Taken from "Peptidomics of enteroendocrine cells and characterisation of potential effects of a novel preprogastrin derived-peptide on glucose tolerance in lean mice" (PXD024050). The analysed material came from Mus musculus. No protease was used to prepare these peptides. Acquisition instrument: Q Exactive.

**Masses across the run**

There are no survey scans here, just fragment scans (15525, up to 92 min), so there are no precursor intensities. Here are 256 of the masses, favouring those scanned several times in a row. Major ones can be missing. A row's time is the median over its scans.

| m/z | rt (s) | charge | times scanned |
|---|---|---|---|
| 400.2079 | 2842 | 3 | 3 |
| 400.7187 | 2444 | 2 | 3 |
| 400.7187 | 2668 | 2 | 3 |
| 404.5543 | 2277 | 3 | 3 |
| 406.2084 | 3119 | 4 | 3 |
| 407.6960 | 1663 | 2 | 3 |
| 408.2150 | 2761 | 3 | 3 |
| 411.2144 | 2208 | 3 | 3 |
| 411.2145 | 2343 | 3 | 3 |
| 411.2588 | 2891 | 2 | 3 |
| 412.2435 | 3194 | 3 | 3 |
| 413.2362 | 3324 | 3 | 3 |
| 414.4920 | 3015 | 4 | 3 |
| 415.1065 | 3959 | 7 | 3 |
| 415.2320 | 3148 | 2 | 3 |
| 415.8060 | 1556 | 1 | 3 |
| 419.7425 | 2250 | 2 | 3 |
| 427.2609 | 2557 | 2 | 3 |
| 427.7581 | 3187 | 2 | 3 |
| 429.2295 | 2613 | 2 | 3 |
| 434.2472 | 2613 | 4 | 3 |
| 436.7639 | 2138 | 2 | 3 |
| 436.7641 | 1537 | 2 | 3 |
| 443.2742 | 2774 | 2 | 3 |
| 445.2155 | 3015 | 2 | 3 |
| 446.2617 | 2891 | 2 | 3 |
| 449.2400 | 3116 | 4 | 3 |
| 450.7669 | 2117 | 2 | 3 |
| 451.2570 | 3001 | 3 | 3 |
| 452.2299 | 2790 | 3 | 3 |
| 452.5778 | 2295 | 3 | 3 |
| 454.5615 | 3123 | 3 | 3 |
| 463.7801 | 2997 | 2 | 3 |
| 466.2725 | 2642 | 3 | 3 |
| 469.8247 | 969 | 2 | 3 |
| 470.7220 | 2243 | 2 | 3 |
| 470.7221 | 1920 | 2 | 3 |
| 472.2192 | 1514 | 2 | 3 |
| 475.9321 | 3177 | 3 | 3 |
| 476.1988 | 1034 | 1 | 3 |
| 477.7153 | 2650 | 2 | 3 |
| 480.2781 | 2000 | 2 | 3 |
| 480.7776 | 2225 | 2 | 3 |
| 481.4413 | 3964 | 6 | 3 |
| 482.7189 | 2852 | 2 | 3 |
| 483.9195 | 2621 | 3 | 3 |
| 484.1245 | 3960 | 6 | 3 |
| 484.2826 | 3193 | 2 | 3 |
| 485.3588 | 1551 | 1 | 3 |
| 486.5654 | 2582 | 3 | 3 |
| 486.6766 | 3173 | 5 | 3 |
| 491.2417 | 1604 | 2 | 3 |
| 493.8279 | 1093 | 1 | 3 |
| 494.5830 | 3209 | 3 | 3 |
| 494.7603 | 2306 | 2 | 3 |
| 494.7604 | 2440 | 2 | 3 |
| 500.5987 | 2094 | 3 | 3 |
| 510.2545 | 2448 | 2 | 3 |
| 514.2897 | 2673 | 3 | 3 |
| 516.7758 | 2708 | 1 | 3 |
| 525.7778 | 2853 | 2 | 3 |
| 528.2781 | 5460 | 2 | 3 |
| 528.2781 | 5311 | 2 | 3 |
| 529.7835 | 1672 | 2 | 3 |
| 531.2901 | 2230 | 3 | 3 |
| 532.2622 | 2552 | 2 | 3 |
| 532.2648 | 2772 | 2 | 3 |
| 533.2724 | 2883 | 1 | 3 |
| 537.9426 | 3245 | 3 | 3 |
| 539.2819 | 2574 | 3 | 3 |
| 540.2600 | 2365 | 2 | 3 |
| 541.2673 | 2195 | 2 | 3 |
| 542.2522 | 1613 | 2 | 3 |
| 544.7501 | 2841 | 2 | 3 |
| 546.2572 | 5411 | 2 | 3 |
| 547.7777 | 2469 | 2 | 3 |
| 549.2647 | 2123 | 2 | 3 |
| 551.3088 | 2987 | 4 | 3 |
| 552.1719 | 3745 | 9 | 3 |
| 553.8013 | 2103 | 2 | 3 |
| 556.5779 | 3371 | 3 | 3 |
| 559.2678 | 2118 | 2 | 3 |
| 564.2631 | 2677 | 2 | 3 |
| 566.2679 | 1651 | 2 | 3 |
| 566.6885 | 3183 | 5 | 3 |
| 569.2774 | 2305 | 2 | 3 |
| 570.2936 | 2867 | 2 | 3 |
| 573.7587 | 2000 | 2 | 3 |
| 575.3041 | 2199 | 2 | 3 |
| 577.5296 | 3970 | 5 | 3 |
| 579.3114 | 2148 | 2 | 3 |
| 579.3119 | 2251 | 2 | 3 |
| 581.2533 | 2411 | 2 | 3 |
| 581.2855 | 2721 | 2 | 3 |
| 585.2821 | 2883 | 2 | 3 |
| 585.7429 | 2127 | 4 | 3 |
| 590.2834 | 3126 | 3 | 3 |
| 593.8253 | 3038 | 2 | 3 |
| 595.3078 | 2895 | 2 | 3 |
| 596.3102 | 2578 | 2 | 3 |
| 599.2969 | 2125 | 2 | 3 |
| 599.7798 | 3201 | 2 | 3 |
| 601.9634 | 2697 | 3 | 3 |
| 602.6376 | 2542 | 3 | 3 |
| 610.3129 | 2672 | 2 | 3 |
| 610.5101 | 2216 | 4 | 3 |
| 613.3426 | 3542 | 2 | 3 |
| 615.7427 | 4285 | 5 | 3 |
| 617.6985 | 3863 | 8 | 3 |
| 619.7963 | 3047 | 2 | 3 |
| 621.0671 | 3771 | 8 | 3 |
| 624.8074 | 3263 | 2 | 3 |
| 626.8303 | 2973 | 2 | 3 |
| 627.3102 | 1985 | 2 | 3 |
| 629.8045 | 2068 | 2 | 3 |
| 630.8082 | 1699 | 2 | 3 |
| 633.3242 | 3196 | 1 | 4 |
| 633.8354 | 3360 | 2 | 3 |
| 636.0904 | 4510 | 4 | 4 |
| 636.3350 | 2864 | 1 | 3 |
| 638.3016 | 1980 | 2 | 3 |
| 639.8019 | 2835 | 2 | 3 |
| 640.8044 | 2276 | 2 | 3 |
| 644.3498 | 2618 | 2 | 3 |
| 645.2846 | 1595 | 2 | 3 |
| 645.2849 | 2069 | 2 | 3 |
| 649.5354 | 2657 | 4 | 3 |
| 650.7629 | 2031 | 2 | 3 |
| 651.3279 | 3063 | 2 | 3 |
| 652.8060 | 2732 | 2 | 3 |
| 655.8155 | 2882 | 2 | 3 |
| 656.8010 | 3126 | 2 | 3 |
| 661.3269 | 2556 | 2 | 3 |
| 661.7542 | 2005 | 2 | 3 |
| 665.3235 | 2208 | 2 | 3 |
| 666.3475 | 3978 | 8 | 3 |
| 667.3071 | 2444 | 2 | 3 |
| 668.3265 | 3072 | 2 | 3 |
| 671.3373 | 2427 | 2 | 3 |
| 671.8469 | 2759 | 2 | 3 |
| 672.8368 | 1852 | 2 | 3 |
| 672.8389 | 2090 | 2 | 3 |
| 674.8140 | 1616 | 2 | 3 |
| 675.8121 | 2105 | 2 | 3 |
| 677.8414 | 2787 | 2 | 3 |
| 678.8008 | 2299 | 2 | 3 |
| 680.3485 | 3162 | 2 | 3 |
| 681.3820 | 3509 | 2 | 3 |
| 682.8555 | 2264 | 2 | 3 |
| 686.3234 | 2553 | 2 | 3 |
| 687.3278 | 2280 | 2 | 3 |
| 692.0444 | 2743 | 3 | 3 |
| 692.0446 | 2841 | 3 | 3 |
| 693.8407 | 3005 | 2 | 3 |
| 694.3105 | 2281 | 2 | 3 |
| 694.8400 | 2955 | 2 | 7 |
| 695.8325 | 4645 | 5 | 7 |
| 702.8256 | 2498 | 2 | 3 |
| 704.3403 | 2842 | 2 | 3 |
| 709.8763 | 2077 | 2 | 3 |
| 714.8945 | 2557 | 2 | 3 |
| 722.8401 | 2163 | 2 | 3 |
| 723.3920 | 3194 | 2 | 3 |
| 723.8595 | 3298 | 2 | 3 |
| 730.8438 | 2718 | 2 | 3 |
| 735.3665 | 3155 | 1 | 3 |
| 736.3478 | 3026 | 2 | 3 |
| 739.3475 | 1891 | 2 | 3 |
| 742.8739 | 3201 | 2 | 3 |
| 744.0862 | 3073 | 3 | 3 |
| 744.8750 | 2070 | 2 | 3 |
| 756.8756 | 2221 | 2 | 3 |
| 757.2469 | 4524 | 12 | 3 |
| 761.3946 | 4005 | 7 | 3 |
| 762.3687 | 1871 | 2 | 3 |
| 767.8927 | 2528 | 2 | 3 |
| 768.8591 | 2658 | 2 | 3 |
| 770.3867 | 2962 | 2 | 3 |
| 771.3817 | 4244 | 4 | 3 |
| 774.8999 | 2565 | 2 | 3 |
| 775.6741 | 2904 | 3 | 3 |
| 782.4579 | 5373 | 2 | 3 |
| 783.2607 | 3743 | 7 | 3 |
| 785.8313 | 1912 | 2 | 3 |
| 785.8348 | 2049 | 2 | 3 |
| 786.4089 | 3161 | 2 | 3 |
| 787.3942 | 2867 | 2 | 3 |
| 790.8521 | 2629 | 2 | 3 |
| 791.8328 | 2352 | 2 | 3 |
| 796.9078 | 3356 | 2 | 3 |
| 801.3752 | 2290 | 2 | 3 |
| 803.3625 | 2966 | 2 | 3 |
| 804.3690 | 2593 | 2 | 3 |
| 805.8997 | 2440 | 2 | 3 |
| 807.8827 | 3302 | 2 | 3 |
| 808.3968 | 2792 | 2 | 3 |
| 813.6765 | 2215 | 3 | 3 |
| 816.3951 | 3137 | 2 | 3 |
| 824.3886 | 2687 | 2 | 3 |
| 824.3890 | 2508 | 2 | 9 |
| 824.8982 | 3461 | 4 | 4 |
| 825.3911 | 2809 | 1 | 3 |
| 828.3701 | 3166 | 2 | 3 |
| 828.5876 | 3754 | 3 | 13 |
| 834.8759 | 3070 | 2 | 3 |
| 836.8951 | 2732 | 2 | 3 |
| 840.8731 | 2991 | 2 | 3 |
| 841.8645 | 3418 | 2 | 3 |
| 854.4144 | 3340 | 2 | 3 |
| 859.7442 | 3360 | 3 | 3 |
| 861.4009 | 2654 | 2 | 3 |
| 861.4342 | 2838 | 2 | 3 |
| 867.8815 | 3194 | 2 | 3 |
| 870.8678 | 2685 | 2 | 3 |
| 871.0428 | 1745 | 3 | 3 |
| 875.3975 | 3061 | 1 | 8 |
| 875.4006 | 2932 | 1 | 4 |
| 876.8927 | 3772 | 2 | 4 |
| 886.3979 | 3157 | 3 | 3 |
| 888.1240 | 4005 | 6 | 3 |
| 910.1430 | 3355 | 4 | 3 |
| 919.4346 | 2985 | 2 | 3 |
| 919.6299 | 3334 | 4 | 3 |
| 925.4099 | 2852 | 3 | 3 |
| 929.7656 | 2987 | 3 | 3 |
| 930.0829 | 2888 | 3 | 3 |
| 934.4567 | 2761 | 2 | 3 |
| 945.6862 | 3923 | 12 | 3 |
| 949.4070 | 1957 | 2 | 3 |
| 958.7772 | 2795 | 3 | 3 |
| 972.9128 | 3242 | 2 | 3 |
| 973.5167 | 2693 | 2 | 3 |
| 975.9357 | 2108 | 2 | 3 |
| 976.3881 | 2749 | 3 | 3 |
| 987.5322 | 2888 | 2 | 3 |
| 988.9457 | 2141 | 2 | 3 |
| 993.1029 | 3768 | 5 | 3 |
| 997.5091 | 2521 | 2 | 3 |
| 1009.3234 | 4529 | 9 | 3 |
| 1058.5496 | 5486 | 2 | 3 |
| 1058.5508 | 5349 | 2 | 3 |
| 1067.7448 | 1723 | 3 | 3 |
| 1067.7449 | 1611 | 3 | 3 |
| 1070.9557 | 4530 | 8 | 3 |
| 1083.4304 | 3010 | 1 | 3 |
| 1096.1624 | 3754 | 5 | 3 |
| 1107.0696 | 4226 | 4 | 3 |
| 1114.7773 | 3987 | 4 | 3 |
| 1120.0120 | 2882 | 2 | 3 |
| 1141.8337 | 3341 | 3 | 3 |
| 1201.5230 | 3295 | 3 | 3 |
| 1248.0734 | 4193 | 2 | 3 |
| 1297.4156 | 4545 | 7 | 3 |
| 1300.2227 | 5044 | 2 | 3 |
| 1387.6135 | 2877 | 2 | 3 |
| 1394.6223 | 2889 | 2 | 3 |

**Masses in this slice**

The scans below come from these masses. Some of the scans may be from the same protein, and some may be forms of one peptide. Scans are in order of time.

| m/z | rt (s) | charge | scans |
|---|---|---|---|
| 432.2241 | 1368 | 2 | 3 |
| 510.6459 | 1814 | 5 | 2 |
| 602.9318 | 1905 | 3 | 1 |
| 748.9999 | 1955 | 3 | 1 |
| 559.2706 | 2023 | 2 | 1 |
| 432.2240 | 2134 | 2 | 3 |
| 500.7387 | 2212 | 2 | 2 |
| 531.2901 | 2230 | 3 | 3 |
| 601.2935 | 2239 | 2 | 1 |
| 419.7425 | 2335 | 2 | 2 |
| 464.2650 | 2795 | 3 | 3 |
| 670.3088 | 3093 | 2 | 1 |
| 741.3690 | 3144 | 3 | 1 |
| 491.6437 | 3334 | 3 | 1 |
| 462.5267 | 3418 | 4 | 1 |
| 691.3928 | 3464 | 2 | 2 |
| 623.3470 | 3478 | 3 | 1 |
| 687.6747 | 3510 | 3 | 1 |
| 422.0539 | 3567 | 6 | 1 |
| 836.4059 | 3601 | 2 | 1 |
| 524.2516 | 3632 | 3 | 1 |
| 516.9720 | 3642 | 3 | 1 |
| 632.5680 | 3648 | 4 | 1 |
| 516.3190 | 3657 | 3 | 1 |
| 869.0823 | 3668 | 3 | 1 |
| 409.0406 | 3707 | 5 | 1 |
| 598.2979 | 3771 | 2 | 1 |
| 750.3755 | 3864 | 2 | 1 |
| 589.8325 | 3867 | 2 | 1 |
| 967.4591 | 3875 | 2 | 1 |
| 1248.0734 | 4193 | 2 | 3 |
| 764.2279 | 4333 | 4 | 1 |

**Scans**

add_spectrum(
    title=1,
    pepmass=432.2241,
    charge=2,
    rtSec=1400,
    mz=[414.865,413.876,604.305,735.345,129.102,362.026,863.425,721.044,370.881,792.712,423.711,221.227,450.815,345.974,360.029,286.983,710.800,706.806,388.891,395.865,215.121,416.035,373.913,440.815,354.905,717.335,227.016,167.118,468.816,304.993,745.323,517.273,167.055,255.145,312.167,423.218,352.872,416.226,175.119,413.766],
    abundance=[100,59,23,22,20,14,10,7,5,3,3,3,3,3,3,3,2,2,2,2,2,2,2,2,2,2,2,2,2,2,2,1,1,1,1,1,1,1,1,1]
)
Marked peaks:
175.119	y1 +R
416.226	y4 +SGP
517.273	y5 +T
604.305	y6 +S
735.345	y7 +M
255.145	y2-NH3
312.167	y3-NH3
717.335	y7-H2O
423.218	p-H2O^2+
423.711	p-NH3^2+
Potential peptides: {"KMSTSGPR": "high"}
Protein: Keratin, type II cytoskeletal 8 (Krt8, P11679) (or a close relative)

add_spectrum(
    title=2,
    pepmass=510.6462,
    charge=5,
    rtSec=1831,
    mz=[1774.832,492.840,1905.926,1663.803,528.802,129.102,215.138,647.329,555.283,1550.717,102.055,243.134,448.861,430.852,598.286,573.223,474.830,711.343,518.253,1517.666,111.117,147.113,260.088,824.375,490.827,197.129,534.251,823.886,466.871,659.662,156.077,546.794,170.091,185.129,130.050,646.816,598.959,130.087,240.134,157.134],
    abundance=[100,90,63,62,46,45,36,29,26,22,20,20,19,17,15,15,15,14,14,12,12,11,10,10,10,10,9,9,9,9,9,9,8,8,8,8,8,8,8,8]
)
Marked peaks:
147.113	y1 +K
518.253	y9^2+
646.816	y11^2+ +KE
711.343	y12^2+ +E
1550.717	y13 +E
1663.803	y14 +L
598.286	y15^3+ +E
1905.926	y16 +L
659.662	y17^3+ +A
573.223	b6
129.102	y1-H2O
130.087	y1-NH3
823.886	y14-NH3^2+
1774.832	y15-H2O
157.134	int AL-CO
185.129	int AL
215.138	int LE-CO
243.134	int LE
102.055	E immonium
Potential peptides: {"GGQSNEALELEEKESSDEERGKK": "fairly high"}
Protein: Small integral membrane protein 24 (Smim24, Q0VG18)

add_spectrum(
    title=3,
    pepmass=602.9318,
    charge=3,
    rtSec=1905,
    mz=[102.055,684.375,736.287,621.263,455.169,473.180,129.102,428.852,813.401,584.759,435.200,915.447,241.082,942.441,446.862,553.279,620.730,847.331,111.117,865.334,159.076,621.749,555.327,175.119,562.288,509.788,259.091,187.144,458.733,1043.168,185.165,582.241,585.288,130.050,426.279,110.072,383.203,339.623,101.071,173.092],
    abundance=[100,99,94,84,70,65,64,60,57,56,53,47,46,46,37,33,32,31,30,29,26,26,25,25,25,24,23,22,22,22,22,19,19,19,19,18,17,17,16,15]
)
Marked peaks:
435.200	y3 +MRE
621.263	y5 +GE
736.287	y6 +D
865.334	y7 +E
426.279	b4
555.327	b5 +E
684.375	b6 +E
813.401	b7 +E
942.441	b8 +E
130.050	y1-H2O
847.331	y7-H2O
584.759	b10-H2O^2+
102.055	E immonium
Potential peptides: {"IRGVEEEEEDGEMRE": "high"}
Protein: Small nuclear ribonucleoprotein F (Snrpf, P62307)

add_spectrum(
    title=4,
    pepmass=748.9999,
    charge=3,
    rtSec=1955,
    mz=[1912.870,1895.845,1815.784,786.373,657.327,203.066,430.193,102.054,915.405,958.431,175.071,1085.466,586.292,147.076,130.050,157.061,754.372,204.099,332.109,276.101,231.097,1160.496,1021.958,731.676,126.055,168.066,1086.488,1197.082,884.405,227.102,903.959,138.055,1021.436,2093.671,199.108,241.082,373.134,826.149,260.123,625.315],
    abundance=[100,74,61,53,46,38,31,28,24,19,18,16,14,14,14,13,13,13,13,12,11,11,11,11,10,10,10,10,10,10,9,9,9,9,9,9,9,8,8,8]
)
Marked peaks:
147.076	y1 +Q
204.099	y2 +G
430.193	y4 +PE
586.292	y5 +R
657.327	y6 +A
786.373	y7 +E
915.405	y8 +E
1160.496	y11 +SGT
1021.958	y18^2+
203.066	b2 +SD
332.109	b3 +E
1085.466	b9
1815.784	b16
1912.870	b17 +P
1021.436	b18^2+ +E
130.050	y1-NH3
1895.845	b17-NH3
175.071	a2
199.108	int EP-CO
227.102	int EP
231.097	int TE
754.372	int PERIEE
102.054	E immonium
Potential peptides: {"SDEPERIEESGTEEARPEGQ": "high"}
Protein: SWI/SNF complex subunit SMARCC2 (Smarcc2, Q6PDG5)

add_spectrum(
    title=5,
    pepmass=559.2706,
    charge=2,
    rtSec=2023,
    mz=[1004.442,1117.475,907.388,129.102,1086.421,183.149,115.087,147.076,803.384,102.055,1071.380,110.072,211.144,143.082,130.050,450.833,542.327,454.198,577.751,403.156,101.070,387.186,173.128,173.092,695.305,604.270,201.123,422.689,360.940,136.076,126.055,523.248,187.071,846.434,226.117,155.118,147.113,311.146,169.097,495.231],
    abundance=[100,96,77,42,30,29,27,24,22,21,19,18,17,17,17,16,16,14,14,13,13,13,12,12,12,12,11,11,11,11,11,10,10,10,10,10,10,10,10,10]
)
Marked peaks:
147.076	y1 +Q
495.231	y5
695.305	y7 +AE
907.388	y9 +PD
454.198	y9^2+
1004.442	y10 +P
211.144	b2 +LP
130.050	y1-NH3
187.071	y2-NH3
183.149	a2
101.070	Q immonium
102.055	E immonium
110.072	H immonium
Potential peptides: {"LPPDAEGPHGQ": "fairly high"}
Protein: Carbonyl reductase [NADPH] 1 (Cbr1, P48758)

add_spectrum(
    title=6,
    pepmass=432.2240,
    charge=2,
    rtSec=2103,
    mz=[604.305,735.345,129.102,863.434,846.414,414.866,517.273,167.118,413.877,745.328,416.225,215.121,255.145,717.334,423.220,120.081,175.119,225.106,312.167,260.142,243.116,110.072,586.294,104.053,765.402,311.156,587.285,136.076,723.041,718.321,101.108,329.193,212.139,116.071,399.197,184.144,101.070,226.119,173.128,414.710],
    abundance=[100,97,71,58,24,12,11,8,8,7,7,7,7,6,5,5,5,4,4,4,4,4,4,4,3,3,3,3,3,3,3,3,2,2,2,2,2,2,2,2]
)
The same precursor as scan 1, but 12 min later. Recurring here: that scan's y1, y4, y5, y6 and y7.
Marked peaks:
175.119	y1 +R
329.193	y3 +GP
416.225	y4 +S
517.273	y5 +T
604.305	y6 +S
735.345	y7 +M
260.142	b2 +KM
255.145	y2-NH3
312.167	y3-NH3
399.197	y4-NH3
586.294	y6-H2O
717.334	y7-H2O
718.321	y7-NH3
243.116	b2-NH3
101.108	a1
423.220	p-H2O^2+
104.053	M immonium
Potential peptides: {"KMSTSGPR": "high"}
Protein: Keratin, type II cytoskeletal 8 (Krt8, P11679) (or a close relative)

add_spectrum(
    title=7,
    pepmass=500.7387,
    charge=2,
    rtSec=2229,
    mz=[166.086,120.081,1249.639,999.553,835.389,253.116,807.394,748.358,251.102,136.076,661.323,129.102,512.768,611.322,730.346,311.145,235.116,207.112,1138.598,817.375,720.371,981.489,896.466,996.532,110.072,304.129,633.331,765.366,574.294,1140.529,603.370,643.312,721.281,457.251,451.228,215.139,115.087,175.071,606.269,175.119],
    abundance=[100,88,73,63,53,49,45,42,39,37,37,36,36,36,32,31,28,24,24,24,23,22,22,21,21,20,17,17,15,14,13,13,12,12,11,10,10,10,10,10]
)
Marked peaks:
166.086	y1 +F
253.116	y2 +S
574.294	b6
661.323	b7 +S
748.358	b8 +S
835.389	b9 +S
643.312	b7-H2O
730.346	b8-H2O
817.375	b9-H2O
633.331	a7
807.394	a9
120.081	F immonium
Potential peptides: {"SRVGSSSSSF": "fairly high"}
Protein: Keratin, type II cytoskeletal 8 (Krt8, P11679) (or a close relative)

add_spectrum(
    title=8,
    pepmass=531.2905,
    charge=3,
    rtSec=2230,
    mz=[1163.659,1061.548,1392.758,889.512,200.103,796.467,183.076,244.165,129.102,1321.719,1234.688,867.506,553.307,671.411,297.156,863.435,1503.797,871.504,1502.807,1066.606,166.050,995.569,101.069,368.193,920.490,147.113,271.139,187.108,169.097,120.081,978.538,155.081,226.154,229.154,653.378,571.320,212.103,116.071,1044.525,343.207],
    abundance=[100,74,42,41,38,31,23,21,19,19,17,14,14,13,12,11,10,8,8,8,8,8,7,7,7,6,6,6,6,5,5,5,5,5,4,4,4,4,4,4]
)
Marked peaks:
147.113	y1 +K
244.165	y2 +P
571.320	y6
796.467	y8 +PK
867.506	y9 +A
995.569	y10 +Q
1066.606	y11 +A
1163.659	y12 +P
1234.688	y13 +A
1321.719	y14 +S
1392.758	y15 +A
200.103	b2 +AQ
271.139	b3 +A
129.102	y1-H2O
226.154	y2-H2O
978.538	y10-NH3
1502.807	y16-H2O
1503.797	y16-NH3
183.076	b2-NH3
169.097	int AP
297.156	int PAQ
368.193	int APAQ
553.307	int PKGAQA
101.069	Q immonium
Potential peptides: {"AQASAPAQAPKGAQAPK": "high"}
Protein: Large ribosomal subunit protein eL29 (Rpl29, P47915)

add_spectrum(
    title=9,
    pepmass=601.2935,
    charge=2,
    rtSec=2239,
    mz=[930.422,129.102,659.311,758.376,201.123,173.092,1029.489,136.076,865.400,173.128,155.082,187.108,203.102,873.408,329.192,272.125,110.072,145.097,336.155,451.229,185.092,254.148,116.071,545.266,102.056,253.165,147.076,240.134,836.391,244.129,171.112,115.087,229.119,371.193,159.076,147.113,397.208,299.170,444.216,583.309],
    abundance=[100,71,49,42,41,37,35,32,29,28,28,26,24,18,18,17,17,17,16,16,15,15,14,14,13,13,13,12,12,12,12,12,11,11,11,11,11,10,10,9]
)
Marked peaks:
329.192	y3 +RPG
545.266	y5 +TD
659.311	y6 +N
930.422	y9 +GDV
173.092	b2 +AT
444.216	b5 +VGD
758.376	b8 +VNT
873.408	b9 +D
1029.489	b10 +R
155.082	b2-H2O
254.148	b3-H2O
145.097	a2
173.128	int TV-CO
201.123	int TV
272.125	int VGD
371.193	int VGDV
Potential peptides: {"ATVGDVNTDRPG": "high"}
Protein: Acyl-CoA-binding protein (Dbi, P31786)

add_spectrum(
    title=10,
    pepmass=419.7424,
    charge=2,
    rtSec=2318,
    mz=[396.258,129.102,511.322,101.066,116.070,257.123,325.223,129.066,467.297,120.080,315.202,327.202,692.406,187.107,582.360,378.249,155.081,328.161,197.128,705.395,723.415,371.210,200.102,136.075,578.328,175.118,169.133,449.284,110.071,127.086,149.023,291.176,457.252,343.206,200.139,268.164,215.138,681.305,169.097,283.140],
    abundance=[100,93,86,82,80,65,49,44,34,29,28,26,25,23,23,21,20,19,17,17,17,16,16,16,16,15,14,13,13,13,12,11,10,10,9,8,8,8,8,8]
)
Marked peaks:
116.070	y1 +P
187.107	y2 +A
315.202	y3 +K
511.322	y5 +PV
582.360	y6 +A
129.066	b2 +GA
257.123	b3 +Q
328.161	b4 +A
723.415	b8
169.097	y2-H2O
396.258	y4-H2O
268.164	int APV
325.223	int PVK
Potential peptides: {"GAQAPVKAP": "fairly high"}
Protein: Large ribosomal subunit protein eL29 (Rpl29, P47915)

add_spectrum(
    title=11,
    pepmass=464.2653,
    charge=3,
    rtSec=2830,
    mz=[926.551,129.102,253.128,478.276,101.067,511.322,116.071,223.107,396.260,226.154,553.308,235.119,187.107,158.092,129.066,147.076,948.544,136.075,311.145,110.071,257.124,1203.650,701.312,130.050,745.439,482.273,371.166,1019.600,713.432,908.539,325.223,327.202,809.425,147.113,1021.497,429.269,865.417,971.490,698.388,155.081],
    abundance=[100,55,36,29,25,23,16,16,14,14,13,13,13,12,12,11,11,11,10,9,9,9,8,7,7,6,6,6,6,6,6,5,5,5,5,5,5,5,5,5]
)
Against scan 10, the neutral mass is about 552.30 Da heavier. Shared peaks include that scan's b2, b3, y1, y2 and y5.
Marked peaks:
116.071	y1 +P
187.107	y2 +A
511.322	y5 +PVK
129.066	b2 +GA
257.124	b3 +Q
553.308	b6 +APK
809.425	b9 +GAQ
396.260	y4-H2O
Potential peptides: {"GAQAPKGAQAPVKAP": "high"}
Protein: Large ribosomal subunit protein eL29 (Rpl29, P47915)

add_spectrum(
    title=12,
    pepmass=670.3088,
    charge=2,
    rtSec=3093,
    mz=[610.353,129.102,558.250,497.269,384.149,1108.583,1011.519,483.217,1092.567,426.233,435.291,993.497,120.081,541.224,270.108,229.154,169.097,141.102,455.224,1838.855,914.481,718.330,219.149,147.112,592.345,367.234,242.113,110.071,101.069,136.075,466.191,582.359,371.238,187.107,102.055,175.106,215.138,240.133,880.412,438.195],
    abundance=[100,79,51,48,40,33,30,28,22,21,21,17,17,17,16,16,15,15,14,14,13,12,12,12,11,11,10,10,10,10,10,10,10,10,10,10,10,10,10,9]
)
Marked peaks: nothing assigned
Potential peptides: unidentified

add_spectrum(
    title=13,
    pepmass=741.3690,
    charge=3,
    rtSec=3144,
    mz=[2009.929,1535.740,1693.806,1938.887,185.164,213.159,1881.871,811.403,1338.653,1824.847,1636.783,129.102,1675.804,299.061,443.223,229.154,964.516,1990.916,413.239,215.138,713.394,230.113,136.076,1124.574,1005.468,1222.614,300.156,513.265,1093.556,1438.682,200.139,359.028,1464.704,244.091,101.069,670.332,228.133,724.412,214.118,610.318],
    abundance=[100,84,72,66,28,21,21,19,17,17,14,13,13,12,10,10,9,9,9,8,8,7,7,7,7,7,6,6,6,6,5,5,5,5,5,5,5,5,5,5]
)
Marked peaks:
1222.614	y11
1438.682	y13 +SE
1535.740	y14 +P
1636.783	y15 +T
1693.806	y16 +G
1824.847	y17 +M
1881.871	y18 +G
1938.887	y19 +G
2009.929	y20 +A
1005.468	y20^2+
213.159	b2 +VL
1675.804	y16-H2O
185.164	a2
Potential peptides: {"VLAGGMGTPSEEEPSRPSPAPR": "high"}
Protein: Huntingtin-interacting protein 1-related protein (Hip1r, Q9JKY5)

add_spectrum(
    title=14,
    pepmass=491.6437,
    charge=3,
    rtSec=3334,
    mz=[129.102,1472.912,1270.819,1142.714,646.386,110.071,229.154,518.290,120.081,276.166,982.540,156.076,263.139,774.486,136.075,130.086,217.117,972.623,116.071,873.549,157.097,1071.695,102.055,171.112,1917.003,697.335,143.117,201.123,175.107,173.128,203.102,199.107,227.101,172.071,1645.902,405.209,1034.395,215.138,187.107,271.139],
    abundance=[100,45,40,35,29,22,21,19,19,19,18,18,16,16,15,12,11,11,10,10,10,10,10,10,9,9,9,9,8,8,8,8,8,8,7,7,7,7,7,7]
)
Marked peaks:
276.166	y2 +TR
405.209	y3 +E
518.290	y4 +I
646.386	y5 +K
774.486	y6 +K
873.549	y7 +V
972.623	y8 +V
1071.695	y9 +V
1142.714	y10 +A
1270.819	y11 +K
203.102	b2 +TT
157.097	b3-H2O^2+
175.107	a2
1472.912	p
102.055	E immonium
Potential peptides: {"TTKAVVVKKIETR": "high"}
Protein: Keratin, type II cytoskeletal 8 (Krt8, P11679) (or a close relative)

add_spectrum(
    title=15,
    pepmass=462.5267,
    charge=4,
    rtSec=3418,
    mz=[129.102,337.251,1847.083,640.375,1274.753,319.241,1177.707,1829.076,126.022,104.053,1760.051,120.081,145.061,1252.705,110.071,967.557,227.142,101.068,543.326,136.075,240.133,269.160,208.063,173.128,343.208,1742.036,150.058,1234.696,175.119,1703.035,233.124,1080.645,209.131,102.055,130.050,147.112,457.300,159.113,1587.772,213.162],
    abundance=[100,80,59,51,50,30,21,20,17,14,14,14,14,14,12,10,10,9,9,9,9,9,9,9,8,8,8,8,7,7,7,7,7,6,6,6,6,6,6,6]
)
Marked peaks:
175.119	y1 +R
343.208	y3 +AP
543.326	y5 +SI
640.375	y6 +P
967.557	y9 +AQK
1080.645	y10 +L
1177.707	y11 +P
1274.753	y12 +P
1703.035	y16
1760.051	y17 +G
145.061	b2 +SG
1742.036	y17-H2O
1847.083	p
Potential peptides: {"SGATKKPPLAQKPSIAPR": "high"}
Protein: Huntingtin-interacting protein 1-related protein (Hip1r, Q9JKY5)

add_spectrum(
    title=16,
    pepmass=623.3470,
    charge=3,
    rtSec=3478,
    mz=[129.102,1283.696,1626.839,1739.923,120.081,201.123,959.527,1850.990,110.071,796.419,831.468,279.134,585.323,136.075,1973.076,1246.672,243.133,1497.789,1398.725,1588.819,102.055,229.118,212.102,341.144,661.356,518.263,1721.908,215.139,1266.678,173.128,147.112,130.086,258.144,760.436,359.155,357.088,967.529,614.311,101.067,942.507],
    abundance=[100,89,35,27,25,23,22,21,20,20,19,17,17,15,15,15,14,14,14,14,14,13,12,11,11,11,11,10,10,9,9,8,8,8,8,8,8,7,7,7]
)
Marked peaks:
147.112	y1 +K
661.356	y5
760.436	y6 +V
831.468	y7 +A
959.527	y8 +Q
1283.696	y11 +PNI
1398.725	y12 +D
1497.789	y13 +V
1626.839	y14 +E
1739.923	y15 +L
585.323	b5
796.419	b7 +PN
1721.908	b15
129.102	y1-H2O
130.086	y1-NH3
258.144	y2-H2O
942.507	y8-NH3
1266.678	y11-NH3
201.123	int EV-CO
212.102	int PN
215.139	int LE-CO
229.118	int EV
243.133	int LE
341.144	int TQE-H2O
359.155	int TQE
102.055	E immonium
Potential peptides: {"KLEVDPNIQAVRTQEK": "high"}
Protein: Keratin, type II cytoskeletal 8 (Krt8, P11679) (or a close relative)

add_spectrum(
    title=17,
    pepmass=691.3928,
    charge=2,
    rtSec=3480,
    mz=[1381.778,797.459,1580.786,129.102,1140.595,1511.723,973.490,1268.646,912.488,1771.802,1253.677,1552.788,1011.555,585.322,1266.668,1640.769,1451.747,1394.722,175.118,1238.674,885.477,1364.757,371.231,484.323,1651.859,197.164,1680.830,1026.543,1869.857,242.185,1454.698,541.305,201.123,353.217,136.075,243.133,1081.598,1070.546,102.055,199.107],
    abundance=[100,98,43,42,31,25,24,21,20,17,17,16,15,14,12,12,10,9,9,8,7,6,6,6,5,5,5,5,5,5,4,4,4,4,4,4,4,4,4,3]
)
Compared with scan 16, the neutral mass is about 486.25 Da lighter. Shared peaks include scan 16's b5. Shifted by that mass: that scan's y11 to 797.459 (y7 here), y12 to 912.488 (y8 here), y13 to 1011.555 (y9 here), y14 to 1140.595 (y10 here), y15 to 1253.677 (y11 here).
Marked peaks:
175.118	y1 +R
797.459	y7
912.488	y8 +D
1011.555	y9 +V
1140.595	y10 +E
1253.677	y11 +L
242.185	b2 +KL
371.231	b3 +E
585.322	b5 +VD
353.217	b3-H2O
1381.778	p
102.055	E immonium
Potential peptides: {"KLEVDPNIQAVR": "high"}
Protein: Keratin, type II cytoskeletal 8 (Krt8, P11679) (or a close relative)

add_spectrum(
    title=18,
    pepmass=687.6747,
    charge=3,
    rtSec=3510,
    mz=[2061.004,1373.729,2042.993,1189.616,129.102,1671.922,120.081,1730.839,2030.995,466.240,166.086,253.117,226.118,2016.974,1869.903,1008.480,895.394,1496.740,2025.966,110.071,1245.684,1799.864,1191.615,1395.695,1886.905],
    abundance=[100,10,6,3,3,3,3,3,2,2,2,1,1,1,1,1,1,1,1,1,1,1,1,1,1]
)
Marked peaks:
1395.695	y14
1496.740	y15 +T
1730.839	y17 +SF
1799.864	b18
1886.905	b19 +S
2061.004	p
120.081	F immonium
Potential peptides: {"SSRSFTSGPGARISSSSFSR": "fairly high"}
Protein: Keratin, type II cytoskeletal 8 (Krt8, P11679) (or a close relative)

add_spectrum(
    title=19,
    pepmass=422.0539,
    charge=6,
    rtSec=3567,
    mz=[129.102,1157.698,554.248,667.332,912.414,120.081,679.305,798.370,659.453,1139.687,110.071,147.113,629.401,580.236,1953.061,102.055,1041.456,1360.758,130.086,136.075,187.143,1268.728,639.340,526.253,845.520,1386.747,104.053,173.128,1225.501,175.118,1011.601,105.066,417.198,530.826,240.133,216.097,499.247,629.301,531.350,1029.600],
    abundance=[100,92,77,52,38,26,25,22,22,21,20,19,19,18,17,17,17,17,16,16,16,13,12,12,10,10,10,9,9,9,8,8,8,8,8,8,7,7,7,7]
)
Marked peaks:
147.113	y1 +K
659.453	y5
845.520	y7 +AD
530.826	y9^2+ +SK
1157.698	y10 +P
554.248	b4
667.332	b5 +I
798.370	b6 +M
912.414	b7 +N
1041.456	b8 +E
129.102	y1-H2O
130.086	y1-NH3
1139.687	y10-H2O
1268.728	y11-NH3
1225.501	b10-NH3
526.253	a4
639.340	a5
216.097	int SQ
499.247	int PSKAD
102.055	E immonium
104.053	M immonium
110.071	H immonium
Potential peptides: {"RMEHIMNENSQPSKADKKQKK": "high"}
Protein: Small integral membrane protein 24 (Smim24, Q0VG18)

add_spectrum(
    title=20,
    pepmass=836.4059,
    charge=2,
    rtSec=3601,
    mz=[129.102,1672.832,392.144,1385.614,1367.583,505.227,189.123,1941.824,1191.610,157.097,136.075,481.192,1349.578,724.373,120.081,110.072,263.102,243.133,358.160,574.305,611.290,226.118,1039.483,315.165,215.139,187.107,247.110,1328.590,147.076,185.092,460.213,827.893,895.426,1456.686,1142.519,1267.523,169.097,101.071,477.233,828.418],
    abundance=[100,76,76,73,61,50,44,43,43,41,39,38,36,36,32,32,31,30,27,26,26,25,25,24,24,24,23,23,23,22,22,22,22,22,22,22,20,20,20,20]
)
Marked peaks:
157.097	b2 +VG
505.227	b6
895.426	b9 +SFR
1039.483	b11 +GS
1328.590	b14 +MGT
1385.614	b15 +G
226.118	b3-H2O
129.102	a2
477.233	a6
827.893	p-NH3^2+
315.165	int GTGV
120.081	F immonium
Potential peptides: {"VGSSSSSFRGSMGTGVGL-[Amidated]": "fairly high"}
Protein: Keratin, type II cytoskeletal 8 (Krt8, P11679) (or a close relative)

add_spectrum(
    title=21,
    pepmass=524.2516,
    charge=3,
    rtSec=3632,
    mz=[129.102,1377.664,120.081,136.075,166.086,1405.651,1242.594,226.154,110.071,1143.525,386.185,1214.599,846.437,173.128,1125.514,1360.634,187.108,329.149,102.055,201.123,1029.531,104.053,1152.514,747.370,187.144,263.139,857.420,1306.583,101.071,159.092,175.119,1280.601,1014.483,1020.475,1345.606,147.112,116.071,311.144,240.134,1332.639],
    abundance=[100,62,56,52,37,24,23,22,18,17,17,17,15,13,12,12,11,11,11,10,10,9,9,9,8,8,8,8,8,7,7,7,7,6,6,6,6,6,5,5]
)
Marked peaks:
166.086	y1 +F
329.149	y2 +Y
226.154	b2 +PK
386.185	b3 +C[Carbamidomethyl]
1014.483	b8
1143.525	b9 +E
1242.594	b10 +V
1405.651	b11 +Y
1125.514	b9-H2O
1214.599	a10
1377.664	a11
263.139	int VY
102.055	E immonium
120.081	F immonium
136.075	Y immonium
Potential peptides: {"PKC[Carbamidomethyl]PKC[Carbamidomethyl]DKEVYF": "high"}
Protein: Cysteine-rich protein 1 (Crip1, P63254)

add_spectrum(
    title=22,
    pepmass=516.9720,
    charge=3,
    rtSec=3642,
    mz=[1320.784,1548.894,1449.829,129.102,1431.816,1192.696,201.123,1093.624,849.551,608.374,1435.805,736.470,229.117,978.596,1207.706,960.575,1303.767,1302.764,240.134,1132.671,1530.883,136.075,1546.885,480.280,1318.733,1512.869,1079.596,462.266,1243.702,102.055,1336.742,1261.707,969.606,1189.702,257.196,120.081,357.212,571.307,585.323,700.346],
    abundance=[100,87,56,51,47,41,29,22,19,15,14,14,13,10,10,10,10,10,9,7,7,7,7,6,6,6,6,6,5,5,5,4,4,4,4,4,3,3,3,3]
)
Marked peaks:
480.280	y4
608.374	y5 +K
736.470	y6 +K
849.551	y7 +L
978.596	y8 +E
1093.624	y9 +D
1192.696	y10 +V
1320.784	y11 +K
1449.829	y12 +E
229.117	b2 +VE
357.212	b3 +K
571.307	b5 +VD
700.346	b6 +E
1302.764	y11-H2O
1303.767	y11-NH3
1431.816	y12-H2O
462.266	b8-H2O^2+
201.123	a2
1548.894	p
257.196	int KK
102.055	E immonium
136.075	Y immonium
Potential peptides: {"VEKVDELKKKYGI": "high"}
Protein: Acyl-CoA-binding protein (Dbi, P31786)

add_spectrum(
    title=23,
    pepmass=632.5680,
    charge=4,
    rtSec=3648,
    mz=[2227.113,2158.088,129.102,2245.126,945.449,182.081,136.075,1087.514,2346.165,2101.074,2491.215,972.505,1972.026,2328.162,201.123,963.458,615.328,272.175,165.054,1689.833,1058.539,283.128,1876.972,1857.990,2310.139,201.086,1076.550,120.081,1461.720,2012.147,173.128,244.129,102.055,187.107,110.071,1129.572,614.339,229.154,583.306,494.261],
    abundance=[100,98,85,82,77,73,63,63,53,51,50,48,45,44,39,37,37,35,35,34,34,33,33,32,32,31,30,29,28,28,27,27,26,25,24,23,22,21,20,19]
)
Marked peaks:
182.081	y1 +Y
283.128	y2 +T
972.505	b7
1087.514	b8 +D
1857.990	b15
1972.026	b16 +N
2101.074	b17 +E
2158.088	b18 +G
2245.126	b19 +S
2346.165	b20 +T
2227.113	b19-H2O
2328.162	b20-H2O
173.128	int SI-CO
201.123	int SI
102.055	E immonium
136.075	Y immonium
Potential peptides: {"TRRKWEDDLKKNSSINEGSTY": "fairly high"}
Protein: Protein phosphatase 1 regulatory subunit 12A (Ppp1r12a, Q9DBR7)

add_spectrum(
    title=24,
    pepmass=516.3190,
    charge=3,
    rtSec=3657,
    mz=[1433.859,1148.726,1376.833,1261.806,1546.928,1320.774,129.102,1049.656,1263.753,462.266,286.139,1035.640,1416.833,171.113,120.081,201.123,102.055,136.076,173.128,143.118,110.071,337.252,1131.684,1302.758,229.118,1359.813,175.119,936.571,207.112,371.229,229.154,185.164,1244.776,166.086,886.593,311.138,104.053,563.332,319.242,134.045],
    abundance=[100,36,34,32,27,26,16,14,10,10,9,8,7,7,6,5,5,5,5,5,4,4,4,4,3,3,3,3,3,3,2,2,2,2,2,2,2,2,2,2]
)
Marked peaks:
886.593	y7
1049.656	y8 +Y
1148.726	y9 +V
1261.806	y10 +I
1376.833	y11 +D
1433.859	y12 +G
171.113	b2 +LG
286.139	b3 +D
1244.776	y10-NH3
1359.813	y11-NH3
1416.833	y12-NH3
143.118	a2
201.123	int DI-CO
229.118	int DI
136.076	Y immonium
Potential peptides: {"LGDIVYKRVSKRI": "high"}
Protein: Fatty acid-binding protein, liver (Fabp1, P12710)

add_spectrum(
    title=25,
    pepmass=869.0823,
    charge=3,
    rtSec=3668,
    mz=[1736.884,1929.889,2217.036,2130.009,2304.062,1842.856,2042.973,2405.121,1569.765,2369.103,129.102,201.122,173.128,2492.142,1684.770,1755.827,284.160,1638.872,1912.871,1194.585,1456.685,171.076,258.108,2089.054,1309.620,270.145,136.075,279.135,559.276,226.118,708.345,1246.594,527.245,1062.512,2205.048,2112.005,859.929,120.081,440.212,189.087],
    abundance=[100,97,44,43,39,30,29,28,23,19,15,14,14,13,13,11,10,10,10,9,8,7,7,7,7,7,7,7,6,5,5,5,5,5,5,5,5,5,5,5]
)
Marked peaks:
1194.585	y10
1309.620	y11 +D
1456.685	y12 +F
1569.765	y13 +L
1755.827	y15 +AD
1842.856	y16 +S
1929.889	y17 +S
2042.973	y18 +I
2130.009	y19 +S
2217.036	y20 +S
2304.062	y21 +S
2405.121	y22 +T
2492.142	y23 +S
201.122	b2 +LS
1912.871	y17-NH3
2112.005	y19-H2O
284.160	b3-H2O
173.128	a2
171.076	int ST-H2O
189.087	int ST
258.108	int EQ
120.081	F immonium
136.075	Y immonium
Potential peptides: {"LSTSSSISSADLFDEQRKQTAGNY": "high"}
Protein: ADP-ribosylation factor GTPase-activating protein 3 (Arfgap3, Q9D8S3)

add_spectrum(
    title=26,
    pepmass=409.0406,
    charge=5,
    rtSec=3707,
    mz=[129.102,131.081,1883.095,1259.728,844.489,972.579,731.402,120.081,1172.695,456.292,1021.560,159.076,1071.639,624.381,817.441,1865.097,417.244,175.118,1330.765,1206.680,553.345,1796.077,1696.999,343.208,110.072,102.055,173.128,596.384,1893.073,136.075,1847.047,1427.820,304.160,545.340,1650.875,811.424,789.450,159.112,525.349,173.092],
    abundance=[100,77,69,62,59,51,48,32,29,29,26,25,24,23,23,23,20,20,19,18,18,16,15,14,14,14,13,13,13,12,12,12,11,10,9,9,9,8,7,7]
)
Marked peaks:
175.118	y1 +R
304.160	y2 +E
417.244	y3 +L
545.340	y4 +K
731.402	y6 +GE
844.489	y7 +L
972.579	y8 +K
1071.639	y9 +V
1172.695	y10 +T
1259.728	y11 +S
1330.765	y12 +A
1427.820	y13 +P
1696.999	y15 +RL
1796.077	y16 +V
1883.095	y17 +S
159.076	b2 +SA
1865.097	y17-H2O
131.081	a2
343.208	int SVR
456.292	int SVRL
102.055	E immonium
Potential peptides: {"SASVRLPASTVKLGEKLER": "high"}
Protein: Ladinin-1 (Lad1, P57016)

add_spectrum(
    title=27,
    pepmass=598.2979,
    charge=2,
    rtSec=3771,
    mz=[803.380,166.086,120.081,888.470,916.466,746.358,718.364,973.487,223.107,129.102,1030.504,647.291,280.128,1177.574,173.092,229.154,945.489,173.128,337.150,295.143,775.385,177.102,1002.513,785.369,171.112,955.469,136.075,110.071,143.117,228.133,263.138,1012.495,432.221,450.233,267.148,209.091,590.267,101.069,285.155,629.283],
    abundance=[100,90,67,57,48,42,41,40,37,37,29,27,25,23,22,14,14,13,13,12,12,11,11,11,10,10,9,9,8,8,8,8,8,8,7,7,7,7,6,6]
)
Marked peaks:
166.086	y1 +F
223.107	y2 +G
280.128	y3 +G
450.233	y5 +GL
590.267	b6
647.291	b7 +G
746.358	b8 +V
803.380	b9 +G
916.466	b10 +L
973.487	b11 +G
1030.504	b12 +G
629.283	b7-H2O
785.369	b9-H2O
955.469	b11-H2O
1012.495	b12-H2O
718.364	a8
775.385	a9
888.470	a10
945.489	a11
1002.513	a12
143.117	int GL-CO
171.112	int GL
228.133	int GLG
285.155	int GLGG
120.081	F immonium
Potential peptides: {"RGSMGTGVGLGGF": "high"}
Protein: Keratin, type II cytoskeletal 8 (Krt8, P11679) (or a close relative)

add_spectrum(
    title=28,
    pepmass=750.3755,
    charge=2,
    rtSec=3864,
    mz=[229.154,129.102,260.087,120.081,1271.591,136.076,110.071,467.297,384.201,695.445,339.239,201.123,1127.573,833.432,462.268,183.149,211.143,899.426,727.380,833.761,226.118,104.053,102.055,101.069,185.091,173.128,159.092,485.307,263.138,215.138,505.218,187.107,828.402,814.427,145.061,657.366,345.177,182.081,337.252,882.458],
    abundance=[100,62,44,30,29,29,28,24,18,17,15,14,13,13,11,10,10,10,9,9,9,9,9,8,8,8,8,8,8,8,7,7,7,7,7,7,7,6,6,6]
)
Marked peaks:
229.154	y2 +PL
485.307	y5 +KGA
695.445	y7 +PL
1127.573	y11
145.061	b2 +SG
260.087	b3 +D
1271.591	b13
211.143	y2-H2O
226.118	int GAP
339.239	int PLK
467.297	int PLKGA
102.055	E immonium
104.053	M immonium
Potential peptides: {"SGDLGDMEPLKGAPL": "fairly high"}
Protein: Catenin delta-1 (Ctnnd1, P30999)

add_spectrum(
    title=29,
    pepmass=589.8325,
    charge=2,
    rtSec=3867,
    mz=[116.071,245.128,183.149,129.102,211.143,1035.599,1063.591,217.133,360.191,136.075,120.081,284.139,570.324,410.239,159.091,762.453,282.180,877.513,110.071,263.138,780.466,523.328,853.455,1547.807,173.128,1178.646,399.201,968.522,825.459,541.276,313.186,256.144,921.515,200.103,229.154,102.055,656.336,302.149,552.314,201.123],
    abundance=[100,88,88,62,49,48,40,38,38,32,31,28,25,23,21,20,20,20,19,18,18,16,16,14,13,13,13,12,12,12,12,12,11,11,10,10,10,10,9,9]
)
Marked peaks:
116.071	y1 +P
302.149	y2 +W
399.201	y3 +P
656.336	y5 +KE
968.522	y8 +AQL
211.143	b2 +PL
282.180	b3 +A
410.239	b4 +Q
523.328	b5 +L
780.466	b7 +KE
877.513	b8 +P
1063.591	b9 +W
284.139	y2-H2O
762.453	b7-H2O
183.149	a2
1035.599	a9
200.103	int AQ
313.186	int LAQ
541.276	int KEPW
102.055	E immonium
159.091	W immonium
Potential peptides: {"PLAQLKEPWP": "high"}
Protein: Ribosomal protein S6 kinase alpha-1 (Rps6ka1, P18653)

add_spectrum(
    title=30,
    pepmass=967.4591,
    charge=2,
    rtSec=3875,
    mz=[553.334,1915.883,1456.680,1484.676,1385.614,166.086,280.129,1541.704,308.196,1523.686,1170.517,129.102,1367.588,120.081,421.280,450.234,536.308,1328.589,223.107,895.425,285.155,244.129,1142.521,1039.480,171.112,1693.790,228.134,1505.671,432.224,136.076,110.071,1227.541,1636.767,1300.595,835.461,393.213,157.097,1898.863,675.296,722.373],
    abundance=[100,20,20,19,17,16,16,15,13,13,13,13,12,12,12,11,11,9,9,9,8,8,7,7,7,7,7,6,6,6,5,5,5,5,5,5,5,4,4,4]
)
Compared with scan 27, the neutral mass is about 738.32 Da heavier. The peaks in common include that scan's y1, y2, y3 and y5. Moved by the same mass: that scan's b6 to 1328.589 (b14 here), b7 to 1385.614 (b15 here), b8 to 1484.676 (b16 here), b9 to 1541.704 (b17 here).
Marked peaks:
166.086	y1 +F
223.107	y2 +G
280.129	y3 +G
393.213	y4 +L
450.234	y5 +G
157.097	b2 +VG
244.129	b3 +S
895.425	b9
1039.480	b11 +GS
1170.517	b12 +M
1227.541	b13 +G
1328.589	b14 +T
1385.614	b15 +G
1484.676	b16 +V
1541.704	b17 +G
1367.588	b15-H2O
1523.686	b17-H2O
1636.767	b18-H2O
1693.790	b19-H2O
129.102	a2
1142.521	a12
1300.595	a14
1456.680	a16
171.112	int GL
228.134	int GLG
285.155	int GLGG
120.081	F immonium
Potential peptides: {"VGSSSSSFRGSMGTGVGLGGF": "high"}
Protein: Keratin, type II cytoskeletal 8 (Krt8, P11679) (or a close relative)

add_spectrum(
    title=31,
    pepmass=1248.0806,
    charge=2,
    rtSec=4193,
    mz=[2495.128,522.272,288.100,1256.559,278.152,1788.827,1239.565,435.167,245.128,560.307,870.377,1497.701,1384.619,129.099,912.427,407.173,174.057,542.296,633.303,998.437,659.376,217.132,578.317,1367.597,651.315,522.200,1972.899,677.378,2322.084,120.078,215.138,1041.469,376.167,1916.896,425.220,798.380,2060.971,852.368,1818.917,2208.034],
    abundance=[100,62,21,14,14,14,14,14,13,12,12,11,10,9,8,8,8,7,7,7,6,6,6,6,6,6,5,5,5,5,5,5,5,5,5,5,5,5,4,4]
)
Marked peaks:
278.152	y2 +MK
425.220	y3 +F
522.272	y4 +P
651.315	y5 +E
798.380	y6 +F
912.427	y7 +N
1041.469	y8 +E
1256.559	y10 +SQ
1384.619	y11 +Q
1497.701	y12 +L
1788.827	y14 +YQ
1916.896	y15 +K
2060.971	y17 +SG
2208.034	y18 +F
2322.084	y19 +N
174.057	b1 +[Acetyl]-M
288.100	b2 +N
435.167	b3 +F
522.200	b4 +S
870.377	b7 +GKY
998.437	b8 +Q
1239.565	b10 +LQ
633.303	y5-H2O
1367.597	y11-NH3
852.368	b7-H2O
407.173	a3
2495.128	p
217.132	int PF-CO
245.128	int PF
376.167	int PFM
120.078	F immonium
Potential peptides: {"[Acetyl]-MNFSGKYQLQSQENFEPFMK": "fairly high"}
Protein: Fatty acid-binding protein, liver (Fabp1, P12710)

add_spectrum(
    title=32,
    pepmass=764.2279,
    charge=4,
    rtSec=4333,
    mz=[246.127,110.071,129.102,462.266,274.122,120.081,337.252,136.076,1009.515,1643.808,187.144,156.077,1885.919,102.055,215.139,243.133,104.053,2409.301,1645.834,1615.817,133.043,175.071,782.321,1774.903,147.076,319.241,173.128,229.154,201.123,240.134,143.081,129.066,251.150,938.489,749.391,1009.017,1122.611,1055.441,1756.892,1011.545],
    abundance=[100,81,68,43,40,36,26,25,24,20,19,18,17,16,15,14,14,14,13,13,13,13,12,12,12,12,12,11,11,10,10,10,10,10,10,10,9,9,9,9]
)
Marked peaks: nothing assigned
Potential peptides: none found

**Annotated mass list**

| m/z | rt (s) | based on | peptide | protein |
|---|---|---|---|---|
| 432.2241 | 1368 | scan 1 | KMSTSGPR | Krt8 (or a close relative) |
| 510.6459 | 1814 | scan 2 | GGQSNEALELEEKESSDEERGKK | Smim24 |
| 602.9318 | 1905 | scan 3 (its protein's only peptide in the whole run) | IRGVEEEEEDGEMRE | Snrpf (rests on one peptide) |
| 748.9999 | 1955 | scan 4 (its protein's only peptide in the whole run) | SDEPERIEESGTEEARPEGQ | Smarcc2 (rests on one peptide) |
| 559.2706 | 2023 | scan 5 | LPPDAEGPHGQ | Cbr1 |
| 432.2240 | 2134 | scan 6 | KMSTSGPR | Krt8 (or a close relative) |
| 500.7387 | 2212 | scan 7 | SRVGSSSSSF | Krt8 (or a close relative) |
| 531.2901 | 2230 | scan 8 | AQASAPAQAPKGAQAPK | Rpl29 |
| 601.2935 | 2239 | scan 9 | ATVGDVNTDRPG | Dbi |
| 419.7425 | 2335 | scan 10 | GAQAPVKAP | Rpl29 |
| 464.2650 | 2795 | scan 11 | GAQAPKGAQAPVKAP | Rpl29 |
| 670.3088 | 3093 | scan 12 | no label | - |
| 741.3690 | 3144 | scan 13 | VLAGGMGTPSEEEPSRPSPAPR | Hip1r |
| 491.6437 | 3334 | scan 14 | TTKAVVVKKIETR | Krt8 (or a close relative) |
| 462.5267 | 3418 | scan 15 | SGATKKPPLAQKPSIAPR | Hip1r |
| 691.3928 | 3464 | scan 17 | KLEVDPNIQAVR | Krt8 (or a close relative) |
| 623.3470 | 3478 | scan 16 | KLEVDPNIQAVRTQEK | Krt8 (or a close relative) |
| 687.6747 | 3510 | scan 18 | SSRSFTSGPGARISSSSFSR | Krt8 (or a close relative) |
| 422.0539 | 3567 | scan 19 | RMEHIMNENSQPSKADKKQKK | Smim24 |
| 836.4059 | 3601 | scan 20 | VGSSSSSFRGSMGTGVGL-[Amidated] | Krt8 (or a close relative) |
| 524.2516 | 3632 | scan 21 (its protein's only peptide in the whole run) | PKC[Carbamidomethyl]PKC[Carbamidomethyl]DKEVYF | Crip1 (rests on one peptide) |
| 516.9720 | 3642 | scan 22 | VEKVDELKKKYGI | Dbi |
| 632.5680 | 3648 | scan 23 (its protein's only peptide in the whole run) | TRRKWEDDLKKNSSINEGSTY | Ppp1r12a (rests on one peptide) |
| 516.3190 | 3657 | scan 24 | LGDIVYKRVSKRI | Fabp1 |
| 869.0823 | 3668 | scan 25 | LSTSSSISSADLFDEQRKQTAGNY | Arfgap3 |
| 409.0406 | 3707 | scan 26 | SASVRLPASTVKLGEKLER | Lad1 |
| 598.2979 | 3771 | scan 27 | RGSMGTGVGLGGF | Krt8 (or a close relative) |
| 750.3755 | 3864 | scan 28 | SGDLGDMEPLKGAPL | Ctnnd1 |
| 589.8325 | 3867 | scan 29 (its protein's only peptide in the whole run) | PLAQLKEPWP | Rps6ka1 (rests on one peptide) |
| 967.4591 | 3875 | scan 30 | VGSSSSSFRGSMGTGVGLGGF | Krt8 (or a close relative) |
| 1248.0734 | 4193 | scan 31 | [Acetyl]-MNFSGKYQLQSQENFEPFMK | Fabp1 |
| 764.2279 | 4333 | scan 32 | no label | - |

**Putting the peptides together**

- Scans 1, 6, 7, 14, 16, 17, 18, 20, 27 and 30: 9 peptides of Keratin, type II cytoskeletal 8 (Krt8, P11679). These scans cover residues 11-18, 21-61, 83-98 and 464-476 of its 490 residues.
- Scans 2 and 19: 2 peptides of Small integral membrane protein 24 (Smim24, Q0VG18). These scans cover residues 69-89 and 95-117 of its 120 residues.
- Scans 8, 10 and 11: 3 peptides of Large ribosomal subunit protein eL29 (Rpl29, P47915). These scans cover residues 135-160 of its 160 residues.
- Scans 9 and 22: 2 peptides of Acyl-CoA-binding protein (Dbi, P31786). These scans cover residues 35-46 and 75-87 of its 87 residues.
- Scans 13 and 15: 2 peptides of Huntingtin-interacting protein 1-related protein (Hip1r, Q9JKY5). These scans cover residues 1010-1049 of its 1068 residues.
- Scans 24 and 31: 2 peptides of Fatty acid-binding protein, liver (Fabp1, P12710). These scans cover residues 1-20 and 115-127 of its 127 residues.